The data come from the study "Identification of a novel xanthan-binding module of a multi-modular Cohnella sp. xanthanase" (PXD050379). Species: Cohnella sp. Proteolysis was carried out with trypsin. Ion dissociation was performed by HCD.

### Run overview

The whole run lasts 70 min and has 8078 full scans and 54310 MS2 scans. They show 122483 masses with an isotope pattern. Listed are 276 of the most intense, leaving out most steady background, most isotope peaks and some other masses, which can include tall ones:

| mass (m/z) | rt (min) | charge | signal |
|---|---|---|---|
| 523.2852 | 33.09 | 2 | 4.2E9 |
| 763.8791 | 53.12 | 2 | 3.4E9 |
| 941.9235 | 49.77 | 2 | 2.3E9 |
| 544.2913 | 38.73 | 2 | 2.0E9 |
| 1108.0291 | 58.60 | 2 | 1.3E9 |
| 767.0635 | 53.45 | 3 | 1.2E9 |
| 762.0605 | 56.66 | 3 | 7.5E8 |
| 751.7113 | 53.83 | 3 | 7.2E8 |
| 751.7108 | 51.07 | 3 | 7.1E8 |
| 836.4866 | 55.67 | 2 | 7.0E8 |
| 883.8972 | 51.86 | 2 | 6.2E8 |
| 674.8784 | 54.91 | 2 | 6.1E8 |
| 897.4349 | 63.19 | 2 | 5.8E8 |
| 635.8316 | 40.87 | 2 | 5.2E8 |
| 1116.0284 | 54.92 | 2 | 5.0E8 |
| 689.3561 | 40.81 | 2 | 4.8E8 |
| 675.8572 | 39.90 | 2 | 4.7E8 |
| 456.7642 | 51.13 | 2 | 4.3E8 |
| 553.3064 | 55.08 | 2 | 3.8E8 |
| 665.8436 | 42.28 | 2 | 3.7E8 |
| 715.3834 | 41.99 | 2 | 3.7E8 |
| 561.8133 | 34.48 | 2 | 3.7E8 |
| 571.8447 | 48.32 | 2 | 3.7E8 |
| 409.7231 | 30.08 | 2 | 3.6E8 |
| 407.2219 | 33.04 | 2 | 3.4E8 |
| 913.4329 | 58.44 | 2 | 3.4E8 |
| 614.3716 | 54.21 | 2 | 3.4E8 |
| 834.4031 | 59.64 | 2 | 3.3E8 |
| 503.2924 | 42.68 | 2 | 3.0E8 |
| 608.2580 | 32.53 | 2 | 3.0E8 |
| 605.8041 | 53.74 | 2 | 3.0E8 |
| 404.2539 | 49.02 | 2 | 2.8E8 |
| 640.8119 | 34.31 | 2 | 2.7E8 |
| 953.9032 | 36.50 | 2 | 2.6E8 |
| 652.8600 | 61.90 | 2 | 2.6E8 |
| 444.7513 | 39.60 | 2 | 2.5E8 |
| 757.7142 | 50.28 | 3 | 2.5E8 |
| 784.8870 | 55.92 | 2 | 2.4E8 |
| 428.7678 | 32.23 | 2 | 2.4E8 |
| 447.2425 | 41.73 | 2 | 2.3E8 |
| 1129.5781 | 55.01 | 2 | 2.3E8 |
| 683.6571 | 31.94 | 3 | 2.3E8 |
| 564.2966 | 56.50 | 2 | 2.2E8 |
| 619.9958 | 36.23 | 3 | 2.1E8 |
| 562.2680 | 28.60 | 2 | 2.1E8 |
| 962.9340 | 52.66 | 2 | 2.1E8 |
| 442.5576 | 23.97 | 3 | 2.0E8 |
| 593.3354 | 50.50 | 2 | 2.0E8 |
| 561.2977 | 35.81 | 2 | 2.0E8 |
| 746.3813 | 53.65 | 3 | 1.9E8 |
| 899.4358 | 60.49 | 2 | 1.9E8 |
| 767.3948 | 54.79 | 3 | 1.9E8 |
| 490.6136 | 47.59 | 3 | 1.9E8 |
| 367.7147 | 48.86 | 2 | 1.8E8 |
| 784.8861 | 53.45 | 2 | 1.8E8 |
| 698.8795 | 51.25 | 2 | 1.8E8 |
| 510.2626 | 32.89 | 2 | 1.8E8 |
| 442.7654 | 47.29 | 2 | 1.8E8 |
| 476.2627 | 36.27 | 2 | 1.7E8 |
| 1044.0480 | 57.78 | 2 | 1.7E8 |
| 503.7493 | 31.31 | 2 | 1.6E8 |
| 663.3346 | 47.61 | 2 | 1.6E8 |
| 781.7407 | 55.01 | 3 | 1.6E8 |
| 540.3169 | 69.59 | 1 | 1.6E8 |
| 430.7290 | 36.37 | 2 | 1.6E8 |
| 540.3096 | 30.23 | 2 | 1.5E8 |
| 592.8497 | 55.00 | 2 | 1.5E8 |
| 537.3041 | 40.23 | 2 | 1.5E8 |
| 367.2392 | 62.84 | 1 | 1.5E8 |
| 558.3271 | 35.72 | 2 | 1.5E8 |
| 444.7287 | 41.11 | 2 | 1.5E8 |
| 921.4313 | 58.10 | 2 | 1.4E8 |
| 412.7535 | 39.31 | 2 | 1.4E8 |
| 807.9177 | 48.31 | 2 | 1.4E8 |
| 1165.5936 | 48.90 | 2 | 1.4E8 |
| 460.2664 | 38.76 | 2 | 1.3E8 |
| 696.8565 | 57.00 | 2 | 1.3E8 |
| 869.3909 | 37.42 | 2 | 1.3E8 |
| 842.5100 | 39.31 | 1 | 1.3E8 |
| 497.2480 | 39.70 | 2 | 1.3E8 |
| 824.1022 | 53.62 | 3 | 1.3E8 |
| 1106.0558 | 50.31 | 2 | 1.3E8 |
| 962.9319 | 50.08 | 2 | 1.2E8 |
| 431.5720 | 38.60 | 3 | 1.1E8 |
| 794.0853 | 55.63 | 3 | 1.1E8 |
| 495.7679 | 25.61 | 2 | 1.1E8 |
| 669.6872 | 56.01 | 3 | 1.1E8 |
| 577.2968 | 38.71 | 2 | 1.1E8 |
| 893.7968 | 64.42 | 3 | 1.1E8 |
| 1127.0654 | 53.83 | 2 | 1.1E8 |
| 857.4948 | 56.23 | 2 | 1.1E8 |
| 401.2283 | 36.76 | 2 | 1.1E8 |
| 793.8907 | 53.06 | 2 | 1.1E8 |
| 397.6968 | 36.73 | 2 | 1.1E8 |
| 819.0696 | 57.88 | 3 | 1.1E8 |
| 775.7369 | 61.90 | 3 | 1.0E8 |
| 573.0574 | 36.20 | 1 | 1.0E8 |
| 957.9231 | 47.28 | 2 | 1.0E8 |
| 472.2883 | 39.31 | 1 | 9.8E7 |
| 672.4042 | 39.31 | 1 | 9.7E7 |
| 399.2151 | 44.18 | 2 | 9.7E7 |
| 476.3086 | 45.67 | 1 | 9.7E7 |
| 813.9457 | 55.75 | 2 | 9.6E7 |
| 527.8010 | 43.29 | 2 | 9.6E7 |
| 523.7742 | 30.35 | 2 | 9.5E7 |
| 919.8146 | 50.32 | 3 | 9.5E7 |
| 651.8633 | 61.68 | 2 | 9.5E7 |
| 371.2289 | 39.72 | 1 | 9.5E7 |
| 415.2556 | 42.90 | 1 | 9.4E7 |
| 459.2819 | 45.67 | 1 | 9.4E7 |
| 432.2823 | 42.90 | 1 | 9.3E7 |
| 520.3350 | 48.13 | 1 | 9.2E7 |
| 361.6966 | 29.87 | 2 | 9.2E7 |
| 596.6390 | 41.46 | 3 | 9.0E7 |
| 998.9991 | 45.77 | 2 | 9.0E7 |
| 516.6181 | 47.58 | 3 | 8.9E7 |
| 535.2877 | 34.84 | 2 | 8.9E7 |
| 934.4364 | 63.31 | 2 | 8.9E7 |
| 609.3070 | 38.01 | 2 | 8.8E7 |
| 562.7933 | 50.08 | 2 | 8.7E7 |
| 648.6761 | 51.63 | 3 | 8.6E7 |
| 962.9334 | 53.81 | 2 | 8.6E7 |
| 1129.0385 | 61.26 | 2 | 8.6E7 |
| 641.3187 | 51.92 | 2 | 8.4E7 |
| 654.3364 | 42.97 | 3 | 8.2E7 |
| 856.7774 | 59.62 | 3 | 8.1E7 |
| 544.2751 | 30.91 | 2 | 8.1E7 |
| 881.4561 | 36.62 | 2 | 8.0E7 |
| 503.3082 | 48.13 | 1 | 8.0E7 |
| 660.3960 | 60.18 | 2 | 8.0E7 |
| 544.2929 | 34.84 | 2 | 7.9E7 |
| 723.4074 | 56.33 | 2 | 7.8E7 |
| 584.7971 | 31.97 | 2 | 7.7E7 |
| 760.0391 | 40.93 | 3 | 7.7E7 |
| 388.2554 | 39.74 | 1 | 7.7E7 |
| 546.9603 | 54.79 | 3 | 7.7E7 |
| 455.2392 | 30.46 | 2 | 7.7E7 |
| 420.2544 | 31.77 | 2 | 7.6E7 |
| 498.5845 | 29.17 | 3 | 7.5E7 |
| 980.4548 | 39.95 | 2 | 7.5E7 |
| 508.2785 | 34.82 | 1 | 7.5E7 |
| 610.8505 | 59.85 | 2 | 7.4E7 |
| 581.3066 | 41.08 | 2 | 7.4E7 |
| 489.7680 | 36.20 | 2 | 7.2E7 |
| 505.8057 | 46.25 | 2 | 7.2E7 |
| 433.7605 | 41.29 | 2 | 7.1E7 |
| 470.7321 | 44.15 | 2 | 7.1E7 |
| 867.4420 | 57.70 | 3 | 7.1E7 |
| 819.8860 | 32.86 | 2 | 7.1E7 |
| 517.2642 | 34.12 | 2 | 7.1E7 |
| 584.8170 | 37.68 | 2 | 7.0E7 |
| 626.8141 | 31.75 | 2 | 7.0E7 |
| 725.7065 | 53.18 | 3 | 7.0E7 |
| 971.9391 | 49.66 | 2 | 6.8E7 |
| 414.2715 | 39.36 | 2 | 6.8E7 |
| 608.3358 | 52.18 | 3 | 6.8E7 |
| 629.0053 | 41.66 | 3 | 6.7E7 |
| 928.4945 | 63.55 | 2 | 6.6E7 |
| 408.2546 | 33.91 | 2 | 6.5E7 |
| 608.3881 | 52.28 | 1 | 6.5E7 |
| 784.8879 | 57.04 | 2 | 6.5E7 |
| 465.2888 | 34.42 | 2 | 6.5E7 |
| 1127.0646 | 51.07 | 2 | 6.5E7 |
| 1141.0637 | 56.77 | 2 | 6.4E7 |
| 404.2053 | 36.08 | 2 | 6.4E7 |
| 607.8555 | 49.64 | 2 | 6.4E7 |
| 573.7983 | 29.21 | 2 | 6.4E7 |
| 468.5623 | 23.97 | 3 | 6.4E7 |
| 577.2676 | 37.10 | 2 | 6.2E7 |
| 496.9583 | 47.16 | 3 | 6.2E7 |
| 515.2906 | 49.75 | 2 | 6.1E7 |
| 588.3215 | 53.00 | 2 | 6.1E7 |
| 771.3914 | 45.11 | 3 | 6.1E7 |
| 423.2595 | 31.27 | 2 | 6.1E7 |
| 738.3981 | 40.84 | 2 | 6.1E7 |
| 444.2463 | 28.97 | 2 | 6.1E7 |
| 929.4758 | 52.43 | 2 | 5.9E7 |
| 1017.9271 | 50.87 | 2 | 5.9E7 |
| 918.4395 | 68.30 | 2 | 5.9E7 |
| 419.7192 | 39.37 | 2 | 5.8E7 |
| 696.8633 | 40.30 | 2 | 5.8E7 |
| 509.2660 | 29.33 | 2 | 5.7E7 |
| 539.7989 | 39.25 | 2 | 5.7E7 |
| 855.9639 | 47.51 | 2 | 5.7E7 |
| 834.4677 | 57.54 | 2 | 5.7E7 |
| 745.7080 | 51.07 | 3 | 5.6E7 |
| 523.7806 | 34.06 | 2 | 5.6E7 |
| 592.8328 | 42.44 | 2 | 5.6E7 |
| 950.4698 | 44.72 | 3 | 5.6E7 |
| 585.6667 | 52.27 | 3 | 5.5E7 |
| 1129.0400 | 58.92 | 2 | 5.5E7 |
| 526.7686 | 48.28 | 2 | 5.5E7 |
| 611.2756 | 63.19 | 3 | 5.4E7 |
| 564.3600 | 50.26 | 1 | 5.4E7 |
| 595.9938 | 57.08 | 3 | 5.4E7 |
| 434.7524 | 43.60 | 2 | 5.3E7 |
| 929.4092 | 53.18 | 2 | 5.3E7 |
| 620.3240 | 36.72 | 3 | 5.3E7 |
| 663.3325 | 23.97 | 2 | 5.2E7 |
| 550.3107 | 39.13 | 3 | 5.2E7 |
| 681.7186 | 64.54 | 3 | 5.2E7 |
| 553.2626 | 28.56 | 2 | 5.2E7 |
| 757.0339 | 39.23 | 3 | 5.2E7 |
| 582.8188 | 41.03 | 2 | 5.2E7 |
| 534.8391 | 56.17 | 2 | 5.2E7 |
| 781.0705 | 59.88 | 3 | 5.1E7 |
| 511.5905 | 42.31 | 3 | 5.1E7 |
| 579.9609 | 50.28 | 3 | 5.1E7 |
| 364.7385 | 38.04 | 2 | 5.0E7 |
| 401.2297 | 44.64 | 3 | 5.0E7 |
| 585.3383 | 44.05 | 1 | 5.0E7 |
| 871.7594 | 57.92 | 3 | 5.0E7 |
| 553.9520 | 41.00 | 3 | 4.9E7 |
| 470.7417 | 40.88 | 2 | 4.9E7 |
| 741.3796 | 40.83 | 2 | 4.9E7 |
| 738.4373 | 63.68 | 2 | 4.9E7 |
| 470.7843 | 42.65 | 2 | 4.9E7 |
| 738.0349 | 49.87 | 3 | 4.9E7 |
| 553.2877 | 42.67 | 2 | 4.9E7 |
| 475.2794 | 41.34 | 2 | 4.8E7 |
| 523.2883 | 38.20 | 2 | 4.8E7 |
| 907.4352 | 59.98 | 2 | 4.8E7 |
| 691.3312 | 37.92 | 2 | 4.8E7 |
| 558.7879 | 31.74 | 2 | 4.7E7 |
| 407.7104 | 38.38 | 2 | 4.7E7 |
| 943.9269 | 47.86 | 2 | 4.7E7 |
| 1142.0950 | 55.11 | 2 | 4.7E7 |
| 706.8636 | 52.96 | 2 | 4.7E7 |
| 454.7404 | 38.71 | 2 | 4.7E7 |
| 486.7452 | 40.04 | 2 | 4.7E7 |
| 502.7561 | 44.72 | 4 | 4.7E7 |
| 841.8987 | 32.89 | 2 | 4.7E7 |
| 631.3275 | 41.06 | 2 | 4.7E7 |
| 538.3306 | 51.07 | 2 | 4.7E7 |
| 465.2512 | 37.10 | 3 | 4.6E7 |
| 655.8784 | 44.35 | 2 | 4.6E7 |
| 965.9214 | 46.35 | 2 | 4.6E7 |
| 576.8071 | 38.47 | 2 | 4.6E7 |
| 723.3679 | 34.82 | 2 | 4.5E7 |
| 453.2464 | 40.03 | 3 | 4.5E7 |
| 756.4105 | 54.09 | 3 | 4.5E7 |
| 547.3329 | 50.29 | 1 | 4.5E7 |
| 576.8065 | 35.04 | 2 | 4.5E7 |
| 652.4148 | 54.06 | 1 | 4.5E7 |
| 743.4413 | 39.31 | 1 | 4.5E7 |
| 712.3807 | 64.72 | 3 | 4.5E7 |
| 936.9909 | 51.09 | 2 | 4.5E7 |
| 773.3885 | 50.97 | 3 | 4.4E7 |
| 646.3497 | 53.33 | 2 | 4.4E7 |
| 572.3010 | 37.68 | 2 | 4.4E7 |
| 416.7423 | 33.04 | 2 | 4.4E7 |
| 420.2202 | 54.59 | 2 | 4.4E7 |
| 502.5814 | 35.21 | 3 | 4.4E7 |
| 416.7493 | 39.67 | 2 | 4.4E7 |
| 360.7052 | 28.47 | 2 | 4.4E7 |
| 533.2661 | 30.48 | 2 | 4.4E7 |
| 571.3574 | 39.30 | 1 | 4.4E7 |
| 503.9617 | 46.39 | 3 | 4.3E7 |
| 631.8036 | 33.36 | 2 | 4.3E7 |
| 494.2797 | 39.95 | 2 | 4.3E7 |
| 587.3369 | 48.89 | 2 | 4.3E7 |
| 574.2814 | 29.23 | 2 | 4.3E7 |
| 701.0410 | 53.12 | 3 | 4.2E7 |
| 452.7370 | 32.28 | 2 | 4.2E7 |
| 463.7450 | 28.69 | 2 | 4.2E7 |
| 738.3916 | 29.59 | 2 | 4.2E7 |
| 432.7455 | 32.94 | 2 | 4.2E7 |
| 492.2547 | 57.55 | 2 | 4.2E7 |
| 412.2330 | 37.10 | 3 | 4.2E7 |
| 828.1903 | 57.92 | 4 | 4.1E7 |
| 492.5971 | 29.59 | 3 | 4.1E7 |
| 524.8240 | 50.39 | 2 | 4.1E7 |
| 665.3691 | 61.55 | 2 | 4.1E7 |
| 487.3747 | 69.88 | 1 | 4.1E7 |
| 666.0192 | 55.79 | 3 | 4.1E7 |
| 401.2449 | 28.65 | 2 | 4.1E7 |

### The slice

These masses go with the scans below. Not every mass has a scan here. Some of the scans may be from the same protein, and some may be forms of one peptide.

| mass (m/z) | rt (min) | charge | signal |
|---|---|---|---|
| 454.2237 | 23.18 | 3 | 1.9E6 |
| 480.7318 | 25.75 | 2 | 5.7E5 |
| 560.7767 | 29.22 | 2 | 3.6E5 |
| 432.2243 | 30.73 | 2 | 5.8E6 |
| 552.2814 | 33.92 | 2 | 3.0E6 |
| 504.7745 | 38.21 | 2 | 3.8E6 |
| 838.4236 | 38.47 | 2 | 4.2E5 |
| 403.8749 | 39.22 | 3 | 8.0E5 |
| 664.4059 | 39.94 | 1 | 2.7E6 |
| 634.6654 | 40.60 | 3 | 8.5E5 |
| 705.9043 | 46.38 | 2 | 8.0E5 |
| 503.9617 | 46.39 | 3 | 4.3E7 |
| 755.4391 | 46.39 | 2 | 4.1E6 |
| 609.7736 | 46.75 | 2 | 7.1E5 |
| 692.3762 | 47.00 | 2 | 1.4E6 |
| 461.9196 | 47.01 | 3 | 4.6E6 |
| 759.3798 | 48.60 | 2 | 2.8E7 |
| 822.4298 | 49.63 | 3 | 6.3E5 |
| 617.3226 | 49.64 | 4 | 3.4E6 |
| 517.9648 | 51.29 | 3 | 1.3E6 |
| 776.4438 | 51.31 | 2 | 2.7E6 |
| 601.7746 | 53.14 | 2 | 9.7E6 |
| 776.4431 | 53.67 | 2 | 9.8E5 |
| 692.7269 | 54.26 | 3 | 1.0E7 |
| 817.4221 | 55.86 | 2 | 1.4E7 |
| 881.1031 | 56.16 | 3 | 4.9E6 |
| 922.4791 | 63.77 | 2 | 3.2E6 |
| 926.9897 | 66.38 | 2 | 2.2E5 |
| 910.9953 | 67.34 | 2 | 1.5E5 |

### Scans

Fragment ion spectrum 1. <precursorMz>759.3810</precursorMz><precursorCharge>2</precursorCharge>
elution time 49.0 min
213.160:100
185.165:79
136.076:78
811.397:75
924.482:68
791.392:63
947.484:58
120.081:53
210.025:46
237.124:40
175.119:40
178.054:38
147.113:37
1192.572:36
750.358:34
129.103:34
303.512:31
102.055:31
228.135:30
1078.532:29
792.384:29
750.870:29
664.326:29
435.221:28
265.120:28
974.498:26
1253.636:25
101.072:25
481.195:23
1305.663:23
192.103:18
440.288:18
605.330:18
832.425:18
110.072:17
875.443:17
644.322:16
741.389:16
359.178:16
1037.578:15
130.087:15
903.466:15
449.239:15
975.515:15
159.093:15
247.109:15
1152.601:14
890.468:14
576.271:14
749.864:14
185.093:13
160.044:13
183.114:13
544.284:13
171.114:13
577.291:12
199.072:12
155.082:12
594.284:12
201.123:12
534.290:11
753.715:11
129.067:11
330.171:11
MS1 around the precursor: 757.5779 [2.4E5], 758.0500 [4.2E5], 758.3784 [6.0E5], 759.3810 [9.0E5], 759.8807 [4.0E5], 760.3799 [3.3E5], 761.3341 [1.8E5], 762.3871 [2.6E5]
Explained peaks:
147.113	y1
449.239	y5
577.291	y6
664.326	y7
811.397	y8
924.482	y9
1037.578	y10
1152.601	y11
1253.636	y12
265.120	b2
481.195	b4
594.284	b5
129.103	y1-H2O
130.087	y1-NH3
201.123	y2-NH3
247.109	b2-H2O
576.271	b5-H2O
237.124	a2
750.358	prec-H2O²⁺
750.870	prec-NH3²⁺
101.072	imm Q
120.081	imm F
136.076	imm Y
Rank 1: YTTDILFSQGSSAK (99%)
Source protein: Sugar ABC transporter substrate-binding protein (chvE, A0ABT6TLF7, Cohnella hashimotonis)
Looks chimeric with: IVINMGVGEAVSNSK (2+, m/z 759.41): b2 213.160, y4 435.221, b4 440.288, y5 534.290, y6 605.330, y8 791.392, y10 947.484, y12 1192.572

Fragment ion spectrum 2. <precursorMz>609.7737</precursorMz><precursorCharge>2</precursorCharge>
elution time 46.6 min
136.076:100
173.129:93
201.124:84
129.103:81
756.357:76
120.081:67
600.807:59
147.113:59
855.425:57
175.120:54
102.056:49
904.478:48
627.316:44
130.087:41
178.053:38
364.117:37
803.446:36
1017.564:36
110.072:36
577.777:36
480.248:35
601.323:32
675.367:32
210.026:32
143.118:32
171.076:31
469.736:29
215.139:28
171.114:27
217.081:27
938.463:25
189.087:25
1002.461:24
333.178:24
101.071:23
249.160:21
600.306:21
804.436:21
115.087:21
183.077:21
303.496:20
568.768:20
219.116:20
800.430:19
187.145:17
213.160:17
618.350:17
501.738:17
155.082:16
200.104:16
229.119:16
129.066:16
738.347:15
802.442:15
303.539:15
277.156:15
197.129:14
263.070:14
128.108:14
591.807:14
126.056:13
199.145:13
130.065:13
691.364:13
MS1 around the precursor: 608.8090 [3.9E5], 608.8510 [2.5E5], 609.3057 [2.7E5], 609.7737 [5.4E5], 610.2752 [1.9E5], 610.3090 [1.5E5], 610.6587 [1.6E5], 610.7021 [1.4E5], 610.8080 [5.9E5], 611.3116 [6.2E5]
Explained peaks:
147.113	y1
333.178	y3
480.248	y4
627.316	y5
756.357	y6
855.425	y7
1002.461	y8
501.738	y8²⁺
217.081	b2
364.117	b3
129.103	y1-H2O
130.087	y1-NH3
738.347	y6-H2O
938.463	y8-CH4SO
469.736	y8-CH4SO²⁺
189.087	a2
102.056	imm E
120.081	imm F
Rank 1: TDM[Oxidation]VEFFGEK (99%)
Source protein: 5-methyltetrahydropteroyltriglutamate--homocysteine methyltransferase (metE, A0ABT6TE41, Cohnella hashimotonis)

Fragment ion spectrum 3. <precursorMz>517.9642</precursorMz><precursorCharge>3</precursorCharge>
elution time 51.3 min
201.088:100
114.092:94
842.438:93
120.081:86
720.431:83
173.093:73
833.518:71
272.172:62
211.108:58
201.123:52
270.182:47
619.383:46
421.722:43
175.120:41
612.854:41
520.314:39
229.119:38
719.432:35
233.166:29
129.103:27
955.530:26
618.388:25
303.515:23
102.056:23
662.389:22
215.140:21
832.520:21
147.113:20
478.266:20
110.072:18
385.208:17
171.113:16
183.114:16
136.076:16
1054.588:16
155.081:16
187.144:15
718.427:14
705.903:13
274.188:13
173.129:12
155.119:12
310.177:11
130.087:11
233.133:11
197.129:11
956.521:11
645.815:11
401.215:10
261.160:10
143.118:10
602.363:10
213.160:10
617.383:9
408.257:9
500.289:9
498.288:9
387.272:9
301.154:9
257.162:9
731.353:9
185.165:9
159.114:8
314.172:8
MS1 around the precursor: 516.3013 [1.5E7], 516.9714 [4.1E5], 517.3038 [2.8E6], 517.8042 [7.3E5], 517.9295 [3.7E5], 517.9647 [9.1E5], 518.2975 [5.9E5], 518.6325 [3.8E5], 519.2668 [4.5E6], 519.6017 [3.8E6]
Explained peaks:
175.120	y1
272.172	y2
401.215	y3
842.438	y7
421.722	y7²⁺
955.530	y8
478.266	y8²⁺
1054.588	y9
612.854	y11²⁺
662.389	y12²⁺
705.903	y13²⁺
229.119	b2
385.208	b4
498.288	b5
211.108	b2-H2O
310.177	b3-H2O
114.092	a1
201.123	a2
270.182	internal VGI
102.056	imm E
Rank 1: [Acetyl]-VSVGIVLPTKDEPR (85%)
Source protein: Sugar ABC transporter substrate-binding protein (chvE, A0ABT6TLF7, Cohnella hashimotonis)

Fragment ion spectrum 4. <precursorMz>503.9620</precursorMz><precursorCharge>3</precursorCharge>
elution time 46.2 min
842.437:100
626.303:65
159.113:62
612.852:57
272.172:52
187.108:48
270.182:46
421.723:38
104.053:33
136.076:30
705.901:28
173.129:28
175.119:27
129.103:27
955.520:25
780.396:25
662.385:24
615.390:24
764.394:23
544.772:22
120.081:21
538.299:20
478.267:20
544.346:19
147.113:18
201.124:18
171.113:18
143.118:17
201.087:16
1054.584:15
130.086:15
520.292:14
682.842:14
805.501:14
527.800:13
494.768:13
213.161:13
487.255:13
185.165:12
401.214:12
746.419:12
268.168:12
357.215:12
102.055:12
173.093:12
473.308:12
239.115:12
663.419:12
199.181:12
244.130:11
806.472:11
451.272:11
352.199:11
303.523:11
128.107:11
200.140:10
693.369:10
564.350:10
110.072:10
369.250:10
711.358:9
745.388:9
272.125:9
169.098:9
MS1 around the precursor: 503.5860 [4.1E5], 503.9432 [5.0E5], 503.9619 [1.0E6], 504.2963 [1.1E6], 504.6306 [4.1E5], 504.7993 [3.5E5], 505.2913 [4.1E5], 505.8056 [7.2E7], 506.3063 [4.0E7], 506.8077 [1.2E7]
Against scan 3, this peptide measures about 42.01 Da lighter. The peaks in common include scan 3's y7, y7²⁺, y8, y8²⁺, y9, y11²⁺, y12²⁺ and y13²⁺. Moved by the same mass: scan 3's b2 to 187.108.
Explained peaks:
175.119	y1
272.172	y2
401.214	y3
745.388	y6
842.437	y7
421.723	y7²⁺
955.520	y8
478.267	y8²⁺
1054.584	y9
527.800	y9²⁺
612.852	y11²⁺
662.385	y12²⁺
705.901	y13²⁺
187.108	b2
169.098	b2-H2O
268.168	b3-H2O
159.113	a2
143.118	internal GI-CO
171.113	internal GI
185.165	internal IV-CO
213.161	internal IV
244.130	internal KD
270.182	internal VGI
357.215	internal SVGI
369.250	internal VGIV
102.055	imm E
Rank 1: VSVGIVLPTKDEPR (99%)
Source protein: Sugar ABC transporter substrate-binding protein (chvE, A0ABT6TLF7, Cohnella hashimotonis)
Looks chimeric with: THLVSPEMAAAAAIK (3+, m/z 503.94): y1 147.113, b2 239.115, b3 352.199, y5 473.308, b5 538.299, y6 544.346, y8 746.419, b7 764.394

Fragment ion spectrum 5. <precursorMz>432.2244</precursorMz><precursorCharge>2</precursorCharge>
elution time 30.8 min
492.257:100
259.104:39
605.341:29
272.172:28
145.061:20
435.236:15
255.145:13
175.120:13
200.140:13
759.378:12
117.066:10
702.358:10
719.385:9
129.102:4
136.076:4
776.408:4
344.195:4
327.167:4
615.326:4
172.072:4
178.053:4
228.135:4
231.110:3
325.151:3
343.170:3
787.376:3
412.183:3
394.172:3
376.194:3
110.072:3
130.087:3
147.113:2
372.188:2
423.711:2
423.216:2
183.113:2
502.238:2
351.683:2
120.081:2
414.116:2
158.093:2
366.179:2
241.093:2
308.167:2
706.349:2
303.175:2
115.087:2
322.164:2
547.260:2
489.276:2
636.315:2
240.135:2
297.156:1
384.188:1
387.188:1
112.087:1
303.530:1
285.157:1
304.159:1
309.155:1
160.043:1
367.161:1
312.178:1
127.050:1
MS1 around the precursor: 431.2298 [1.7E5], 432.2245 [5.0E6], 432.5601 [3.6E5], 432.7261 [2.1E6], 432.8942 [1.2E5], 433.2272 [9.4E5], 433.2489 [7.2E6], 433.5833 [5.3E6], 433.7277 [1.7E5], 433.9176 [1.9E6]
Explained peaks:
175.120	y1
272.172	y2
435.236	y3
492.257	y4
605.341	y5
303.175	y5²⁺
719.385	y6
776.408	y7
145.061	b2
259.104	b3
372.188	b4
158.093	y1-NH3
255.145	y2-NH3
702.358	y6-NH3
351.683	y6-NH3²⁺
759.378	y7-NH3
127.050	b2-H2O
241.093	b3-H2O
412.183	b5-NH3
117.066	a2
231.110	a3
344.195	a4
423.216	prec-H2O²⁺
423.711	prec-NH3²⁺
172.072	internal GN
200.140	internal NL-CO
228.135	internal NL
285.157	internal GNL
112.087	imm R-NH3
136.076	imm Y
Rank 1: SGNLGYPR (99%)
Source protein: 5-methyltetrahydropteroyltriglutamate--homocysteine methyltransferase (metE, A0ABT6TE41, Cohnella hashimotonis)

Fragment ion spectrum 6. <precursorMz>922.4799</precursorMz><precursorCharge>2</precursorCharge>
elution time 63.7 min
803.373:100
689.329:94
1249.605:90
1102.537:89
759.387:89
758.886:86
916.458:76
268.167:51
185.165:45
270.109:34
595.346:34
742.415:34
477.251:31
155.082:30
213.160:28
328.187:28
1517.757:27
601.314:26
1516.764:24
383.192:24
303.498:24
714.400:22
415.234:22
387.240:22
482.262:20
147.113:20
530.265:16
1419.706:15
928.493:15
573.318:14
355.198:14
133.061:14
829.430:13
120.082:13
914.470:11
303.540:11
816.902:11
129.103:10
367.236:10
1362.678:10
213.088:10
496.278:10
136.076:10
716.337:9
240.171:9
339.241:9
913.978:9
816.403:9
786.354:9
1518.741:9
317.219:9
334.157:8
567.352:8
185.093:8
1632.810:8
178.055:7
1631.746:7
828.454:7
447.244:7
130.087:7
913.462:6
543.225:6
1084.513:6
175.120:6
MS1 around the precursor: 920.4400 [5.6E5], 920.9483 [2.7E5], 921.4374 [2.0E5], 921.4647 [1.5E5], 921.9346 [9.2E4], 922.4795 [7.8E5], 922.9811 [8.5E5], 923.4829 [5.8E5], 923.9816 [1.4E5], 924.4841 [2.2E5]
Explained peaks:
147.113	y1
317.219	y3
477.251	y4
689.329	y6
803.373	y7
916.458	y8
1102.537	y9
1249.605	y10
1362.678	y11
1419.706	y12
1516.764	y13
758.886	y13²⁺
816.403	y14²⁺
213.160	b2
328.187	b3
482.262	b5
595.346	b6
742.415	b7
928.493	b8
129.103	y1-H2O
130.087	y1-NH3
786.354	y7-NH3
185.165	a2
567.352	a6
913.462	prec-H2O²⁺
155.082	internal PG
185.093	internal DP-CO
213.088	internal DP
268.167	internal PGL
270.109	internal DPG
334.157	internal FW
383.192	internal LDPG
415.234	internal PGLF
543.225	internal PDC[Carbamidomethyl]GL
601.314	internal PGLFW
714.400	internal PGLFWI
120.082	imm F
759.387	y13²⁺ isotope
816.902	y14²⁺ isotope
1517.757	y13 isotope
Rank 1: VLDPGLFWINPDC[Carbamidomethyl]GLK (99%)
Source protein: 5-methyltetrahydropteroyltriglutamate--homocysteine methyltransferase (metE, A0ABT6TE41, Cohnella hashimotonis)

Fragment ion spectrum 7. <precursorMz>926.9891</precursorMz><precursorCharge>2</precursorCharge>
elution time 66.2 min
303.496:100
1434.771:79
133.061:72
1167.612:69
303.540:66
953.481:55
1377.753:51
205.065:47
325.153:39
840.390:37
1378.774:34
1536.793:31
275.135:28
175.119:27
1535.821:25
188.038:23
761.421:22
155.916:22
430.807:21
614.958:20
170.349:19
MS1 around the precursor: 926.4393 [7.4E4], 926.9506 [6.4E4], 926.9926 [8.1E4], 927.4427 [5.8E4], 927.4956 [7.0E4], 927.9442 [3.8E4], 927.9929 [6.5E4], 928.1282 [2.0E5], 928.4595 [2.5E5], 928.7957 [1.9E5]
Explained peaks:
175.119	y1
840.390	y6
953.481	y7
1167.612	y9
1377.753	y11
1434.771	y12
1535.821	y13
205.065	b2
Rank 1: GM[Oxidation]LTGPITILNW[Dioxidation]SFVR (85%)
Source protein: 5-methyltetrahydropteroyltriglutamate--homocysteine methyltransferase (metE, A0ABT6TE41, Cohnella hashimotonis)

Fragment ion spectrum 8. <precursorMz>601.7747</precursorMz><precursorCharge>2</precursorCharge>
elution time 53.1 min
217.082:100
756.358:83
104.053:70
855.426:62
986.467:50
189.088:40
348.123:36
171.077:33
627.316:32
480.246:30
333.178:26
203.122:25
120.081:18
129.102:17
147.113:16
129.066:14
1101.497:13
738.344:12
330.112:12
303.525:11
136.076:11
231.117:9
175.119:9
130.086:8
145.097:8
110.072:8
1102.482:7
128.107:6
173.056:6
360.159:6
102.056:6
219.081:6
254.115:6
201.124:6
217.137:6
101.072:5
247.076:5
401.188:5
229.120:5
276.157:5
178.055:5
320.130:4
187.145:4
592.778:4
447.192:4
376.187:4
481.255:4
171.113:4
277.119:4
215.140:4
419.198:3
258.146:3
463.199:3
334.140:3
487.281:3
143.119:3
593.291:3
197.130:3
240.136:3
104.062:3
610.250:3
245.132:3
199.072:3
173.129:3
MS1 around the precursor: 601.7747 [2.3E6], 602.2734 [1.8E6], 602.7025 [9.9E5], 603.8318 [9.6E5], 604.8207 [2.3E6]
Compared with scan 2, the neutral mass is about 16.00 Da lighter. The peaks in common include scan 2's b2, y1, y3, y4, y5, y6 and y7. Shifted by that mass: that scan's b3 to 348.123, y8 to 986.467.
Explained peaks:
147.113	y1
276.157	y2
333.178	y3
480.246	y4
627.316	y5
756.358	y6
855.426	y7
986.467	y8
1101.497	y9
217.082	b2
348.123	b3
447.192	b4
129.102	y1-H2O
130.086	y1-NH3
258.146	y2-H2O
738.344	y6-H2O
199.072	b2-H2O
330.112	b3-H2O
189.088	a2
320.130	a3
419.198	a4
201.124	internal VE-CO
203.122	internal MV-CO
219.081	internal DM-CO
229.120	internal VE
231.117	internal MV
247.076	internal DM
277.119	internal EF
334.140	internal FGE
360.159	internal MVE
376.187	internal VEF
102.056	imm E
104.053	imm M
120.081	imm F
Rank 1: TDMVEFFGEK (99%)
Source protein: 5-methyltetrahydropteroyltriglutamate--homocysteine methyltransferase (metE, A0ABT6TE41, Cohnella hashimotonis)

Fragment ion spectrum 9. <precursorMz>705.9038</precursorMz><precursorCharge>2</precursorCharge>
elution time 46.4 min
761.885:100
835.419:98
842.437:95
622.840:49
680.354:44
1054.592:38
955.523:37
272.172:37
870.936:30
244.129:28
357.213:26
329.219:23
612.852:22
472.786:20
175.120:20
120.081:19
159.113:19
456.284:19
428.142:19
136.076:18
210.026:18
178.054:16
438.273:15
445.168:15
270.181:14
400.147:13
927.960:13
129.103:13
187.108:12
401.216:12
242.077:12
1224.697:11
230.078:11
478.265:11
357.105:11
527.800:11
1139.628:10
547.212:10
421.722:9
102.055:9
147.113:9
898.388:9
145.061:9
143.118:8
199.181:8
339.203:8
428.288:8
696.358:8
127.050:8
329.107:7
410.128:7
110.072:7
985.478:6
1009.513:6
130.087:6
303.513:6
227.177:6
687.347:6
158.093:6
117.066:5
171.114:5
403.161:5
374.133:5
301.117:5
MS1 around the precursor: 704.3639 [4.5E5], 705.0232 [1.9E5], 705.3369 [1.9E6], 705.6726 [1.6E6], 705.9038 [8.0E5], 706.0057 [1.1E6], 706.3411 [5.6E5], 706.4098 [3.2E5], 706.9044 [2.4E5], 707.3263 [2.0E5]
Relative to scan 4, the neutral mass is about 99.07 Da lighter. The two peak together, so the shorter may have broken off the longer in the ion source. Shared peaks include scan 4's y3, y7, y7²⁺, y8, y8²⁺, y9, y9²⁺ and y11²⁺.
Explained peaks:
175.120	y1
272.172	y2
401.216	y3
842.437	y7
421.722	y7²⁺
955.523	y8
478.265	y8²⁺
1054.592	y9
527.800	y9²⁺
1224.697	y11
612.852	y11²⁺
187.108	b2
244.129	b3
357.213	b4
456.284	b5
1139.628	b11
158.093	y1-NH3
339.203	b4-H2O
438.273	b5-H2O
159.113	a2
329.219	a4
428.288	a5
270.181	internal VGI
102.055	imm E
Rank 1: SVGIVLPTKDEPR (99%)
Source protein: Sugar ABC transporter substrate-binding protein (chvE, A0ABT6TLF7, Cohnella hashimotonis)

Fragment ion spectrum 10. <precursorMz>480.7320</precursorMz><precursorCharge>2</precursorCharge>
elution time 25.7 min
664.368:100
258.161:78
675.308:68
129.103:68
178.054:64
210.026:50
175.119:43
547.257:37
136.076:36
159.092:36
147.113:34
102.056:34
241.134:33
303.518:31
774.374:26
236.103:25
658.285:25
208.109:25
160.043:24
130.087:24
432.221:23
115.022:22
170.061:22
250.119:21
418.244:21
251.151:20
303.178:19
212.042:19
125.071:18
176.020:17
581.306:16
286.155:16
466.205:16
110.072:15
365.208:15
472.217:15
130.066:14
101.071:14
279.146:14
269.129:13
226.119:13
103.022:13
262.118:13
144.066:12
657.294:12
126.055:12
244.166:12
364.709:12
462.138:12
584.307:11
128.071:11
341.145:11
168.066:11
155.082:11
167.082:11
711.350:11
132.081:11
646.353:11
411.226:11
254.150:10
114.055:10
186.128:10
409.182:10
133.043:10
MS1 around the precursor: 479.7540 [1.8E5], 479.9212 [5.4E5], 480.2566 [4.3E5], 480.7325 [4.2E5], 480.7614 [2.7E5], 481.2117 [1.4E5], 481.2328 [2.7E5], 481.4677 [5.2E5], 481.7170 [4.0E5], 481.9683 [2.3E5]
Explained peaks:
175.119	y1
303.178	y2
432.221	y3
675.308	y5
774.374	y6
286.155	b2
658.285	b5
657.294	y5-H2O
258.161	a2
472.217	prec-NH3²⁺
101.071	imm Q
102.056	imm E
159.092	imm W
Rank 1: WVQDEQR (99%)
Source protein: Sugar ABC transporter substrate-binding protein (chvE, A0ABT6TLF7, Cohnella hashimotonis)

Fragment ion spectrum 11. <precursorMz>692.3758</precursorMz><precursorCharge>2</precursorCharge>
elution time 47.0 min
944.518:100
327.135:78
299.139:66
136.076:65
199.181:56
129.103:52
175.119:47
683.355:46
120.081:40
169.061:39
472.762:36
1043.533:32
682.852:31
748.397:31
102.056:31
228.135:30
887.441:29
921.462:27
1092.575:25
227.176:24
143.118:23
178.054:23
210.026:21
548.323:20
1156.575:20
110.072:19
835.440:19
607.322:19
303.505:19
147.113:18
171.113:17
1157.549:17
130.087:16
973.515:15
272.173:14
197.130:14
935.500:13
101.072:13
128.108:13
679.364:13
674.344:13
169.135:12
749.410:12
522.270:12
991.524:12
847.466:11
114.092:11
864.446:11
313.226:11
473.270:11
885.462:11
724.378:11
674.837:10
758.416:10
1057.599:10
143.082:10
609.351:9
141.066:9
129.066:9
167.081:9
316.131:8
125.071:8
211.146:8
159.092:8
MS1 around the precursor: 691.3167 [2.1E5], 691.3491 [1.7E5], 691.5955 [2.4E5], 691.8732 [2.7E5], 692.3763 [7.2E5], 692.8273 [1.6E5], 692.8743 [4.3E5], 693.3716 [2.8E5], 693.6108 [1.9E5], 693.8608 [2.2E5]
Explained peaks:
175.119	y1
272.173	y2
609.351	y5
724.378	y6
887.441	y7
1043.533	y9
522.270	y9²⁺
607.322	y11²⁺
171.113	b2
228.135	b3
143.118	a2
110.072	imm H
136.076	imm Y
Rank 1: GIGLGVYDIHSPR (99%)
Source protein: 5-methyltetrahydropteroyltriglutamate--homocysteine methyltransferase (metE, A0ABT6TE41, Cohnella hashimotonis)

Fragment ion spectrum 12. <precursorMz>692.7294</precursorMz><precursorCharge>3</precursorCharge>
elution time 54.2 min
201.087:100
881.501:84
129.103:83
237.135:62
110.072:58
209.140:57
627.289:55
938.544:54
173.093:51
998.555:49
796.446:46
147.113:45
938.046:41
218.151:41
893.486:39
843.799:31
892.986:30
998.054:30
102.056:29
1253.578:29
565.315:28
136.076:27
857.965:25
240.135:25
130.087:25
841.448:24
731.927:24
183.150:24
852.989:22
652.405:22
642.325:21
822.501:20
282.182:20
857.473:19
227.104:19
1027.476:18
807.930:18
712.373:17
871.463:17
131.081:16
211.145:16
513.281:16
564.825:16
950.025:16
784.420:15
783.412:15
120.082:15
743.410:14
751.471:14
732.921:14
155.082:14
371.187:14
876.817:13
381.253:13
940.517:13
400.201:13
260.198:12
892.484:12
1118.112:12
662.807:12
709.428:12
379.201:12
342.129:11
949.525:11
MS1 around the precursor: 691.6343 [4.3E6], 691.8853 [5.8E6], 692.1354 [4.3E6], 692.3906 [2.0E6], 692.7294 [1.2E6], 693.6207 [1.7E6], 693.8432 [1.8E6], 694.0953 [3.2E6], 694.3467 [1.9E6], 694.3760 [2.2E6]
Explained peaks:
147.113	y1
260.198	y2
784.420	y6
841.448	y7
940.517	y8
731.927	y13²⁺
796.446	y14²⁺
852.989	y15²⁺
881.501	y16²⁺
938.046	y17²⁺
201.087	b2
129.103	y1-H2O
130.087	y1-NH3
173.093	a2
102.056	imm E
136.076	imm Y
938.544	y17²⁺ isotope
Rank 1: AELGIEGRPVIVGPYTYLK as its M+1 isotope (99%)
Source protein: 5-methyltetrahydropteroyltriglutamate--homocysteine methyltransferase (metE, A0ABT6TE41, Cohnella hashimotonis)

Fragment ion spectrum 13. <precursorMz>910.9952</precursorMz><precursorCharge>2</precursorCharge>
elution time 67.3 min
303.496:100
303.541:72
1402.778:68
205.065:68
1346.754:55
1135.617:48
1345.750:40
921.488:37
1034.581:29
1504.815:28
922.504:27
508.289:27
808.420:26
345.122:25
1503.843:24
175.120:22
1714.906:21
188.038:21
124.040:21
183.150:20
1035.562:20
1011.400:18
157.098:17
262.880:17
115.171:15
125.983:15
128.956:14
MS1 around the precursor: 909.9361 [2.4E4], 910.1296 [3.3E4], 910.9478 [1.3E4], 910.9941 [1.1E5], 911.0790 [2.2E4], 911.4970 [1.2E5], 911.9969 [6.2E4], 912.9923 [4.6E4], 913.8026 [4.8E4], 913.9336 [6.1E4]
Relative to scan 7, the neutral mass is about 31.99 Da lighter. Shared peaks include that scan's b2 and y1. Moved by the same mass: that scan's y6 to 808.420, y7 to 921.488, y9 to 1135.617, y11 to 1345.750, y12 to 1402.778.
Explained peaks:
175.120	y1
508.289	y4
808.420	y6
921.488	y7
1034.581	y8
1135.617	y9
1345.750	y11
1402.778	y12
1503.843	y13
205.065	b2
1346.754	y11 isotope
Rank 1: GM[Oxidation]LTGPITILNWSFVR (99%)
Source protein: 5-methyltetrahydropteroyltriglutamate--homocysteine methyltransferase (metE, A0ABT6TE41, Cohnella hashimotonis)

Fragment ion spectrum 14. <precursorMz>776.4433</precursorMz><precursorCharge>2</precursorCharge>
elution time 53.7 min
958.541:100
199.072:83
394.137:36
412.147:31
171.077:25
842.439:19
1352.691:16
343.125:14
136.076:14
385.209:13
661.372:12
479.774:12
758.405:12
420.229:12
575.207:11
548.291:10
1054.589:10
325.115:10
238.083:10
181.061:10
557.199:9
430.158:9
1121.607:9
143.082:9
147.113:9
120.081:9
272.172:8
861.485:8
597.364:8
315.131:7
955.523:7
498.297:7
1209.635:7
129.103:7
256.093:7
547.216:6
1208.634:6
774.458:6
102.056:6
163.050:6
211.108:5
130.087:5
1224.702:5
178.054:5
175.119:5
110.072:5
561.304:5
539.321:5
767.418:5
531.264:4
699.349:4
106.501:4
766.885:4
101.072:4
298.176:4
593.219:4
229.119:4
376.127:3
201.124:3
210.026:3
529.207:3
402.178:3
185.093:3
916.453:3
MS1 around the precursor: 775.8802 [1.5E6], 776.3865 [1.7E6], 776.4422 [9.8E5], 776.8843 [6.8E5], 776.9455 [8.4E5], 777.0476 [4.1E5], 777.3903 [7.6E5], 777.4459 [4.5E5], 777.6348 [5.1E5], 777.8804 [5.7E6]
Explained peaks:
175.119	y1
272.172	y2
842.439	y7
955.523	y8
1054.589	y9
1224.702	y11
229.119	b2
385.209	b4
498.297	b5
597.364	b6
211.108	b2-H2O
201.124	a2
102.056	imm E
Rank 1: [Acetyl]-VSVGIVLPTKDEPR (40%)
Source protein: Sugar ABC transporter substrate-binding protein (chvE, A0ABT6TLF7, Cohnella hashimotonis), if the peptide is right

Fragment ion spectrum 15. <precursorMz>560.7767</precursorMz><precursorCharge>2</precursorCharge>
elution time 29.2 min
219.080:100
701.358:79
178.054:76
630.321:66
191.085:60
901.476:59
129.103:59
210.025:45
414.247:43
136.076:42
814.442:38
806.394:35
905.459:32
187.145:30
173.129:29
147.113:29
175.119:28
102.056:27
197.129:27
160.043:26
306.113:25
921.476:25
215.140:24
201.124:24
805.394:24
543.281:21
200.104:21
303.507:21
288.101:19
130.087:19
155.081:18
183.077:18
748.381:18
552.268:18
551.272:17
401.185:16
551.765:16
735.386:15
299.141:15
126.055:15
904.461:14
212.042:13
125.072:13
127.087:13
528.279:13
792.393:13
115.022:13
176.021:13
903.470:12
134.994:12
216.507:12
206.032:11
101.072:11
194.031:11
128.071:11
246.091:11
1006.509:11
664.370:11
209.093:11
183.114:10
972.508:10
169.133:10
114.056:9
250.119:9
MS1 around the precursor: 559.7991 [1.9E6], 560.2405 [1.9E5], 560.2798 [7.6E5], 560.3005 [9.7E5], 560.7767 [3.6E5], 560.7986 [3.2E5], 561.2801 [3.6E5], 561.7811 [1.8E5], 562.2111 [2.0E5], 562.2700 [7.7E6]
Explained peaks:
175.119	y1
414.247	y4
630.321	y6
701.358	y7
814.442	y8
901.476	y9
972.508	y10
219.080	b2
306.113	b3
155.081	b2-CH4SO
288.101	b3-H2O
401.185	b4-H2O
191.085	a2
528.279	prec-CH4SO²⁺
551.272	prec-H2O²⁺
551.765	prec-NH3²⁺
102.056	imm E
552.268	prec-NH3²⁺ isotope
Rank 1: M[Oxidation]ASLASEPAAR as its M+1 isotope (99%)
Source protein: 5-methyltetrahydropteroyltriglutamate--homocysteine methyltransferase (metE, A0ABT6TE41, Cohnella hashimotonis)

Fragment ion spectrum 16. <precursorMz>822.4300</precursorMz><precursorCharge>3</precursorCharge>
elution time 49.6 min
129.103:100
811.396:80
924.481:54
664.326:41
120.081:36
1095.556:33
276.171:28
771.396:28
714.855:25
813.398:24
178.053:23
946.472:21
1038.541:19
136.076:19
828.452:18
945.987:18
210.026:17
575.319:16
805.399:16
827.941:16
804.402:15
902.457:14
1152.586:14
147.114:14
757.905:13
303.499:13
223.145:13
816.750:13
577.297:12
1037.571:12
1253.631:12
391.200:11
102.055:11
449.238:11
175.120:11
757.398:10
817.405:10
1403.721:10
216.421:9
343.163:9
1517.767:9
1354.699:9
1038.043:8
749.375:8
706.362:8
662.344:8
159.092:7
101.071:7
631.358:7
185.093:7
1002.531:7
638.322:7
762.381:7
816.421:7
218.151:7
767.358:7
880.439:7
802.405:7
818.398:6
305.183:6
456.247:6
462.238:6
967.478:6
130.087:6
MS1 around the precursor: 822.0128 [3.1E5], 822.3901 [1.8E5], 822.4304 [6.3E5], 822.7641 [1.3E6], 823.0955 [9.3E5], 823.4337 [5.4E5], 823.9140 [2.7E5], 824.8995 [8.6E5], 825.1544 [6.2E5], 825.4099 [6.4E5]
Compared with scan 1, this peptide measures about 947.52 Da heavier. The peaks in common include scan 1's y5, y6, y7, y8, y9, y10, y11 and y12.
Explained peaks:
147.114	y1
218.151	y2
305.183	y3
449.238	y5
577.297	y6
664.326	y7
811.396	y8
924.481	y9
1037.571	y10
1152.586	y11
1253.631	y12
1354.699	y13
1517.767	y14
902.457	y17²⁺
945.987	y18²⁺
1002.531	y19²⁺
1038.043	y20²⁺
1095.556	y21²⁺
276.171	b2
391.200	b3
462.238	b4
575.319	b5
662.344	b6
714.855	b13²⁺
771.396	b14²⁺
827.941	b15²⁺
129.103	y1-H2O
130.087	y1-NH3
802.405	b8-H2O
762.381	b14-H2O²⁺
816.421	prec-H2O³⁺
816.750	prec-NH3³⁺
101.071	imm Q
120.081	imm F
136.076	imm Y
1038.541	y20²⁺ isotope
Rank 1: FKDALSGTKYTTDILFSQGSSAK (99%)
Source protein: Sugar ABC transporter substrate-binding protein (chvE, A0ABT6TLF7, Cohnella hashimotonis)

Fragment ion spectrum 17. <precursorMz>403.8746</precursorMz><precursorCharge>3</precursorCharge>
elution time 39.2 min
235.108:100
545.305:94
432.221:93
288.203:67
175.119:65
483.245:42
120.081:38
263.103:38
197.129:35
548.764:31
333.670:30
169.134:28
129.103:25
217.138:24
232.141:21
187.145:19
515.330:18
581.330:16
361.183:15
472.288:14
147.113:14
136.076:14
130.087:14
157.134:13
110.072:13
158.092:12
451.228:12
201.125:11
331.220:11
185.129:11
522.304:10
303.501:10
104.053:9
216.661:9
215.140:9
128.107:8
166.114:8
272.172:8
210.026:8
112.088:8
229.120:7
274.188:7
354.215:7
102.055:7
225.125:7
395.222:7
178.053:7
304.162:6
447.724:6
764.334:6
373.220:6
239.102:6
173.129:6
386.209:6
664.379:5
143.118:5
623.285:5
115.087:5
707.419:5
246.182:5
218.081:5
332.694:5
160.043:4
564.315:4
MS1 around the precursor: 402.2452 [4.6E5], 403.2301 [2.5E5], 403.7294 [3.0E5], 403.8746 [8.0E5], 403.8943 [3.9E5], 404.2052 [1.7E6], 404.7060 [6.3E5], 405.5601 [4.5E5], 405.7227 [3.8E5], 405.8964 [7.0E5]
Explained peaks:
175.119	y1
331.220	y2
166.114	y2²⁺
333.670	y5²⁺
447.724	y7²⁺
483.245	y8²⁺
548.764	y9²⁺
158.092	y1-NH3
764.334	y6-NH3
217.138	a2
104.053	imm M
112.088	imm R-NH3
136.076	imm Y
Rank 1: IMALDYGDRR (99%)
Source protein: Putative pre-16S rRNA nuclease (ruvX, A0ABT6TJK3, Cohnella hashimotonis)

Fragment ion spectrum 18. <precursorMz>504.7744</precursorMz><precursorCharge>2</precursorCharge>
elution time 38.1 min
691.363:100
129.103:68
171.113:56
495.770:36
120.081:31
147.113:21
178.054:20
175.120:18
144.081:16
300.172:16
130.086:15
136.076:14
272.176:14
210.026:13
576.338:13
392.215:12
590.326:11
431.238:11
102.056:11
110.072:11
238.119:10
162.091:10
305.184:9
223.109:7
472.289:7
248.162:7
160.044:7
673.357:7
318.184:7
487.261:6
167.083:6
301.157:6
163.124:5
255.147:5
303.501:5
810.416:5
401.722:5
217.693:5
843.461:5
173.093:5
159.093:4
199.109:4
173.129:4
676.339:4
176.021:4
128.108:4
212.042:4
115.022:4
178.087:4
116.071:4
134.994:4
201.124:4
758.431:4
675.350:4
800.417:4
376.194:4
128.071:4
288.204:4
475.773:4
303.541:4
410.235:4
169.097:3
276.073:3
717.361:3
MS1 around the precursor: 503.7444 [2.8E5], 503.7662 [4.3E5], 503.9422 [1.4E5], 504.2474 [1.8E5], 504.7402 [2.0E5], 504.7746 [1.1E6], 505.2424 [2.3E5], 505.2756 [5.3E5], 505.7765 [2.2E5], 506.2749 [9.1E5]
Explained peaks:
147.113	y1
248.162	y2
305.184	y3
392.215	y4
576.338	y6
691.363	y7
410.235	y8²⁺
318.184	b2
129.103	y1-H2O
130.086	y1-NH3
673.357	y7-H2O
401.722	y8-NH3²⁺
300.172	b2-H2O
301.157	b2-NH3
162.091	a1
495.770	prec-H2O²⁺
173.129	internal LS-CO
201.124	internal LS
120.081	imm F
Rank 1: [Acetyl]-FKDALSGTK (85%)
Source protein: Sugar ABC transporter substrate-binding protein (chvE, A0ABT6TLF7, Cohnella hashimotonis)

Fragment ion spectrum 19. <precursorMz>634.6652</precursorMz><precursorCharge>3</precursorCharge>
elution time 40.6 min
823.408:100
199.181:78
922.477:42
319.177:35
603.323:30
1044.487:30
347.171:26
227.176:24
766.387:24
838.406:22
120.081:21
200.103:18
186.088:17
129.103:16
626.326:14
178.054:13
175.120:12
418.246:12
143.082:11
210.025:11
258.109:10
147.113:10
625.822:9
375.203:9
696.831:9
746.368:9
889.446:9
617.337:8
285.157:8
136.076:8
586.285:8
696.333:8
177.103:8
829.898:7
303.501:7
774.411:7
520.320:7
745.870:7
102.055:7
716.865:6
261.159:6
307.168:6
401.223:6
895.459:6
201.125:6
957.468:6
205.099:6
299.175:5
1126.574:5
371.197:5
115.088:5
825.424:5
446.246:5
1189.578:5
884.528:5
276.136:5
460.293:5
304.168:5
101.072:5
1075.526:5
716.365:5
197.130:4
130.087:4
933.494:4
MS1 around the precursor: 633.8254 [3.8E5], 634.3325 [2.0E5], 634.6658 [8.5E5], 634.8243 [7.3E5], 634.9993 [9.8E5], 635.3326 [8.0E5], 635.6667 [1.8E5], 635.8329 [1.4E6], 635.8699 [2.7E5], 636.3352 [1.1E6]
Explained peaks:
147.113	y1
261.159	y2
460.293	y4
774.411	y7
889.446	y8
1075.526	y9
1189.578	y10
696.333	y12²⁺
745.870	y13²⁺
838.406	y15²⁺
227.176	b2
129.103	y1-H2O
130.087	y1-NH3
586.285	y10-H2O²⁺
829.898	y15-NH3²⁺
199.181	a2
285.157	internal GQV
299.175	internal IGQ
101.072	imm Q
102.055	imm E
696.831	y12²⁺ isotope
746.368	y13²⁺ isotope
Rank 1: IIGQVTTNWDANEAKNK (99%)
Source protein: Sugar ABC transporter substrate-binding protein (chvE, A0ABT6TLF7, Cohnella hashimotonis)

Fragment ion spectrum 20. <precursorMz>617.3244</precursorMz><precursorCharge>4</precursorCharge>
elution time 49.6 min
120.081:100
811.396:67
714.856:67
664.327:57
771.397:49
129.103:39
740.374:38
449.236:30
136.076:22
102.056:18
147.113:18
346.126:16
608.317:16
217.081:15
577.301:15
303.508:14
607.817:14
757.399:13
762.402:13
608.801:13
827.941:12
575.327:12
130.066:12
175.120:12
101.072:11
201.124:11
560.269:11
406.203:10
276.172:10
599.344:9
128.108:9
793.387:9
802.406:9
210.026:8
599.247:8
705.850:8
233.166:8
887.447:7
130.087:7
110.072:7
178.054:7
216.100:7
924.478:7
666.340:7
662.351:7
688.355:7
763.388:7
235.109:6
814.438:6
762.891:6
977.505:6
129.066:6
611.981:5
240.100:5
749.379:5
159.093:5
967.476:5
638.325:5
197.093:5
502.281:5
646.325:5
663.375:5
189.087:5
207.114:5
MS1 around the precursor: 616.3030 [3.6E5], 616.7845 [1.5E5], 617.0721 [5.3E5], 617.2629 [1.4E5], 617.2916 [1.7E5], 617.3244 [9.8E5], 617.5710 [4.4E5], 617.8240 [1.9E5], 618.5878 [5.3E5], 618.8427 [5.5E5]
Explained peaks:
147.113	y1
449.236	y5
577.301	y6
664.327	y7
811.396	y8
406.203	y8²⁺
924.478	y9
276.172	b2
662.351	b6
714.856	b13²⁺
771.397	b14²⁺
827.941	b15²⁺
129.103	y1-H2O
130.087	y1-NH3
201.124	y2-NH3
560.269	y6-NH3
793.387	y8-H2O
802.406	b8-H2O
705.850	b13-H2O²⁺
762.891	b14-NH3²⁺
189.087	internal TD-CO
207.114	internal FS-CO
216.100	internal SQ
217.081	internal TD
235.109	internal FS
101.072	imm Q
120.081	imm F
136.076	imm Y
763.388	b14-NH3²⁺ isotope
Rank 1: FKDALSGTKYTTDILFSQGSSAK as its M+1 isotope (90%)
Source protein: Sugar ABC transporter substrate-binding protein (chvE, A0ABT6TLF7, Cohnella hashimotonis)

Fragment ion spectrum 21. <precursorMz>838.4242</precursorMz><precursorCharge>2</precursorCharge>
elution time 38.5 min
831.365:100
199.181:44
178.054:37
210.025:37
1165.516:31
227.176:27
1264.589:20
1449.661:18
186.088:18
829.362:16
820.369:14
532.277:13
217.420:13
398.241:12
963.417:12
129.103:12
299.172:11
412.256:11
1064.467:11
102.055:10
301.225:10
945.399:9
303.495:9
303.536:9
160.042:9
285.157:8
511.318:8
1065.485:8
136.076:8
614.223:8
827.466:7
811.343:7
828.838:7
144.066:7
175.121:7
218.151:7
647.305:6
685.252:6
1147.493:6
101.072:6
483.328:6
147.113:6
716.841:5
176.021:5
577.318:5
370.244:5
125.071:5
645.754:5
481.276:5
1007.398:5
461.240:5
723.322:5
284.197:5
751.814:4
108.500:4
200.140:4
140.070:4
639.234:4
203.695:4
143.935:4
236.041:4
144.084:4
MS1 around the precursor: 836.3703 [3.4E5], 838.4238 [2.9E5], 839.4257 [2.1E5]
Compared with scan 19, the neutral mass is about 226.14 Da lighter. The peaks in common include scan 19's b2 and y1. Moved by the same mass: scan 19's y10 to 963.417 (y8 here).
Explained peaks:
147.113	y1
218.151	y2
461.240	y4
532.277	y5
647.305	y6
963.417	y8
1064.467	y9
1165.516	y10
1264.589	y11
1449.661	y13
227.176	b2
284.197	b3
412.256	b4
511.318	b5
827.466	b8
129.103	y1-H2O
200.140	y2-H2O
831.365	y7-H2O
945.399	y8-H2O
1147.493	y10-H2O
199.181	a2
483.328	a5
186.088	internal GQ
285.157	internal GQV
299.172	internal IGQ
398.241	internal IGQV
101.072	imm Q
102.055	imm E
Rank 1: IIGQVTTNW[Oxidation]DANEAK (90%)
Source protein: Sugar ABC transporter substrate-binding protein (chvE, A0ABT6TLF7, Cohnella hashimotonis)

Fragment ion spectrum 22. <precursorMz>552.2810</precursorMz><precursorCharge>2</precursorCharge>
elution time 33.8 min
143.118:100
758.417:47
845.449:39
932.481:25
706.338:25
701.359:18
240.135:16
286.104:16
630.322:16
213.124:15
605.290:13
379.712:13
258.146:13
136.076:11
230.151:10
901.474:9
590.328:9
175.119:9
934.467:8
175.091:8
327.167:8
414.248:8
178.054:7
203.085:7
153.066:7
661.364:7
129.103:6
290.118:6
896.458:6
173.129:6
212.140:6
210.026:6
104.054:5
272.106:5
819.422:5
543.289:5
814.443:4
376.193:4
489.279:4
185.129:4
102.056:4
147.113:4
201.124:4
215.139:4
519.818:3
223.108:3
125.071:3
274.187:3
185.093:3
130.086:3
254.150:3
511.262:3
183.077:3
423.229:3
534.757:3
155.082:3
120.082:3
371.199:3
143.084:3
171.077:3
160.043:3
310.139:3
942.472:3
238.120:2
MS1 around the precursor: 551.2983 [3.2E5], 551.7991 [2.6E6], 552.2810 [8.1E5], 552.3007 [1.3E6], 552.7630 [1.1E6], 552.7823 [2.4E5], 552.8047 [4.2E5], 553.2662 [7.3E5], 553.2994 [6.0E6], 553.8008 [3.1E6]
Explained peaks:
175.119	y1
414.248	y4
543.289	y5
630.322	y6
701.359	y7
814.443	y8
901.474	y9
203.085	b2
290.118	b3
272.106	b3-H2O
175.091	a2
102.056	imm E
104.054	imm M
Rank 1: MASLASEPAAR (99%)
Source protein: 5-methyltetrahydropteroyltriglutamate--homocysteine methyltransferase (metE, A0ABT6TE41, Cohnella hashimotonis)

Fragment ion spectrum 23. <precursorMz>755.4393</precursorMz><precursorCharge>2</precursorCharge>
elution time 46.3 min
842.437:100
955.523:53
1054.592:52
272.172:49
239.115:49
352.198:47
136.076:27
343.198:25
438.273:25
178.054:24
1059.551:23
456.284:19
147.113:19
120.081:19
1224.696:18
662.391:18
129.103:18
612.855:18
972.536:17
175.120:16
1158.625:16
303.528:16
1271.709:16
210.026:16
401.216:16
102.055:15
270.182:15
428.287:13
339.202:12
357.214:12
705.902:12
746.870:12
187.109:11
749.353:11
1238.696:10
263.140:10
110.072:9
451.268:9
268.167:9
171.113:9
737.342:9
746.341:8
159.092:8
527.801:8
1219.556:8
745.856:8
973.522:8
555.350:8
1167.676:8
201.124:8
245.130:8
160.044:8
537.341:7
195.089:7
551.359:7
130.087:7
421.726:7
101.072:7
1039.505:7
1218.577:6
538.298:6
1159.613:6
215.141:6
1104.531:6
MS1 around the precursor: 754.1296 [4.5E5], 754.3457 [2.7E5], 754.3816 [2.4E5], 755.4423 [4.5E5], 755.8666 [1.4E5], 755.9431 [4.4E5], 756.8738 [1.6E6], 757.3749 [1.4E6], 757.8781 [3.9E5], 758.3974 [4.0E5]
Same neutral mass as scan 4, at another charge and at about the same time. Shared peaks include scan 4's y7, y7²⁺, y8, y9, y9²⁺, y11²⁺, y12²⁺ and y13²⁺.
Explained peaks:
175.120	y1
272.172	y2
401.216	y3
842.437	y7
421.726	y7²⁺
955.523	y8
1054.592	y9
527.801	y9²⁺
1167.676	y10
1224.696	y11
612.855	y11²⁺
662.391	y12²⁺
705.902	y13²⁺
187.109	b2
343.198	b4
456.284	b5
555.350	b6
1238.696	b12
268.167	b3-H2O
438.273	b5-H2O
537.341	b6-H2O
428.287	a5
171.113	internal GI
270.182	internal VGI
357.214	internal SVGI
102.055	imm E
Rank 1: VSVGIVLPTKDEPR (99%)
Source protein: Sugar ABC transporter substrate-binding protein (chvE, A0ABT6TLF7, Cohnella hashimotonis)

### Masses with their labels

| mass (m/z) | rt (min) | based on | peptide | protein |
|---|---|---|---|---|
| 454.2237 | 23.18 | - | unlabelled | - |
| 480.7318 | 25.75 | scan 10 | WVQDEQR | chvE |
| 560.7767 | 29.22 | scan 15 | M[Oxidation]ASLASEPAAR as its M+1 isotope | metE |
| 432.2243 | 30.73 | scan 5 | SGNLGYPR | metE |
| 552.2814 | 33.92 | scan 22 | MASLASEPAAR | metE |
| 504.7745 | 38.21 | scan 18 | [Acetyl]-FKDALSGTK | chvE |
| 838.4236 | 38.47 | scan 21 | IIGQVTTNW[Oxidation]DANEAK | chvE |
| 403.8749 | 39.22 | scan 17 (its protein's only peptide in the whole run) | IMALDYGDRR | ruvX (rests on one peptide) |
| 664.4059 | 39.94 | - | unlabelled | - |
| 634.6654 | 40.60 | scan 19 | IIGQVTTNWDANEAKNK | chvE |
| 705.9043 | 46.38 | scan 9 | SVGIVLPTKDEPR | chvE |
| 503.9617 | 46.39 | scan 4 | VSVGIVLPTKDEPR | chvE |
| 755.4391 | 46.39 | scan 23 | VSVGIVLPTKDEPR | chvE |
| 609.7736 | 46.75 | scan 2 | TDM[Oxidation]VEFFGEK | metE |
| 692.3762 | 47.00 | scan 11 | GIGLGVYDIHSPR | metE |
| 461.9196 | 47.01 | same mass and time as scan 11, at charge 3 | GIGLGVYDIHSPR | metE |
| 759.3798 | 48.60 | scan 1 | YTTDILFSQGSSAK | chvE |
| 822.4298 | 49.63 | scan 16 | FKDALSGTKYTTDILFSQGSSAK | chvE |
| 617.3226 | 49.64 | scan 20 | FKDALSGTKYTTDILFSQGSSAK as its M+1 isotope | chvE |
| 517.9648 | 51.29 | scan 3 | [Acetyl]-VSVGIVLPTKDEPR | chvE |
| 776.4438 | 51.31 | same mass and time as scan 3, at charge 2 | [Acetyl]-VSVGIVLPTKDEPR | chvE |
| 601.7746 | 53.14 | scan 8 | TDMVEFFGEK | metE |
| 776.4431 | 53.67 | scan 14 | [Acetyl]-VSVGIVLPTKDEPR (only a guess) | chvE, if the peptide is right |
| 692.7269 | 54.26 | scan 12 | AELGIEGRPVIVGPYTYLK as its M+1 isotope | metE |
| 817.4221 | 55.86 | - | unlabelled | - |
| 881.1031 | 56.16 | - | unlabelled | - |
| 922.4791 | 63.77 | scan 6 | VLDPGLFWINPDC[Carbamidomethyl]GLK | metE |
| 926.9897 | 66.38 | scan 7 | GM[Oxidation]LTGPITILNW[Dioxidation]SFVR | metE |
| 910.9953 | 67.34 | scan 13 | GM[Oxidation]LTGPITILNWSFVR | metE |

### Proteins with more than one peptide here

- Scans 1, 3, 4, 9, 10, 16, 18, 19, 20, 21 and 23: 8 peptides of Sugar ABC transporter substrate-binding protein (chvE, A0ABT6TLF7, Cohnella hashimotonis). These scans cover residues 33-76 and 216-232 of its 368 residues. Scan 14 may belong here too.
- Scans 2, 5, 6, 7, 8, 11, 12, 13, 15 and 22: 7 peptides of 5-methyltetrahydropteroyltriglutamate--homocysteine methyltransferase (metE, A0ABT6TE41, Cohnella hashimotonis). These scans cover residues 3-10, 146-164, 400-410, 492-501, 554-569, 689-701 and 718-733 of its 763 residues.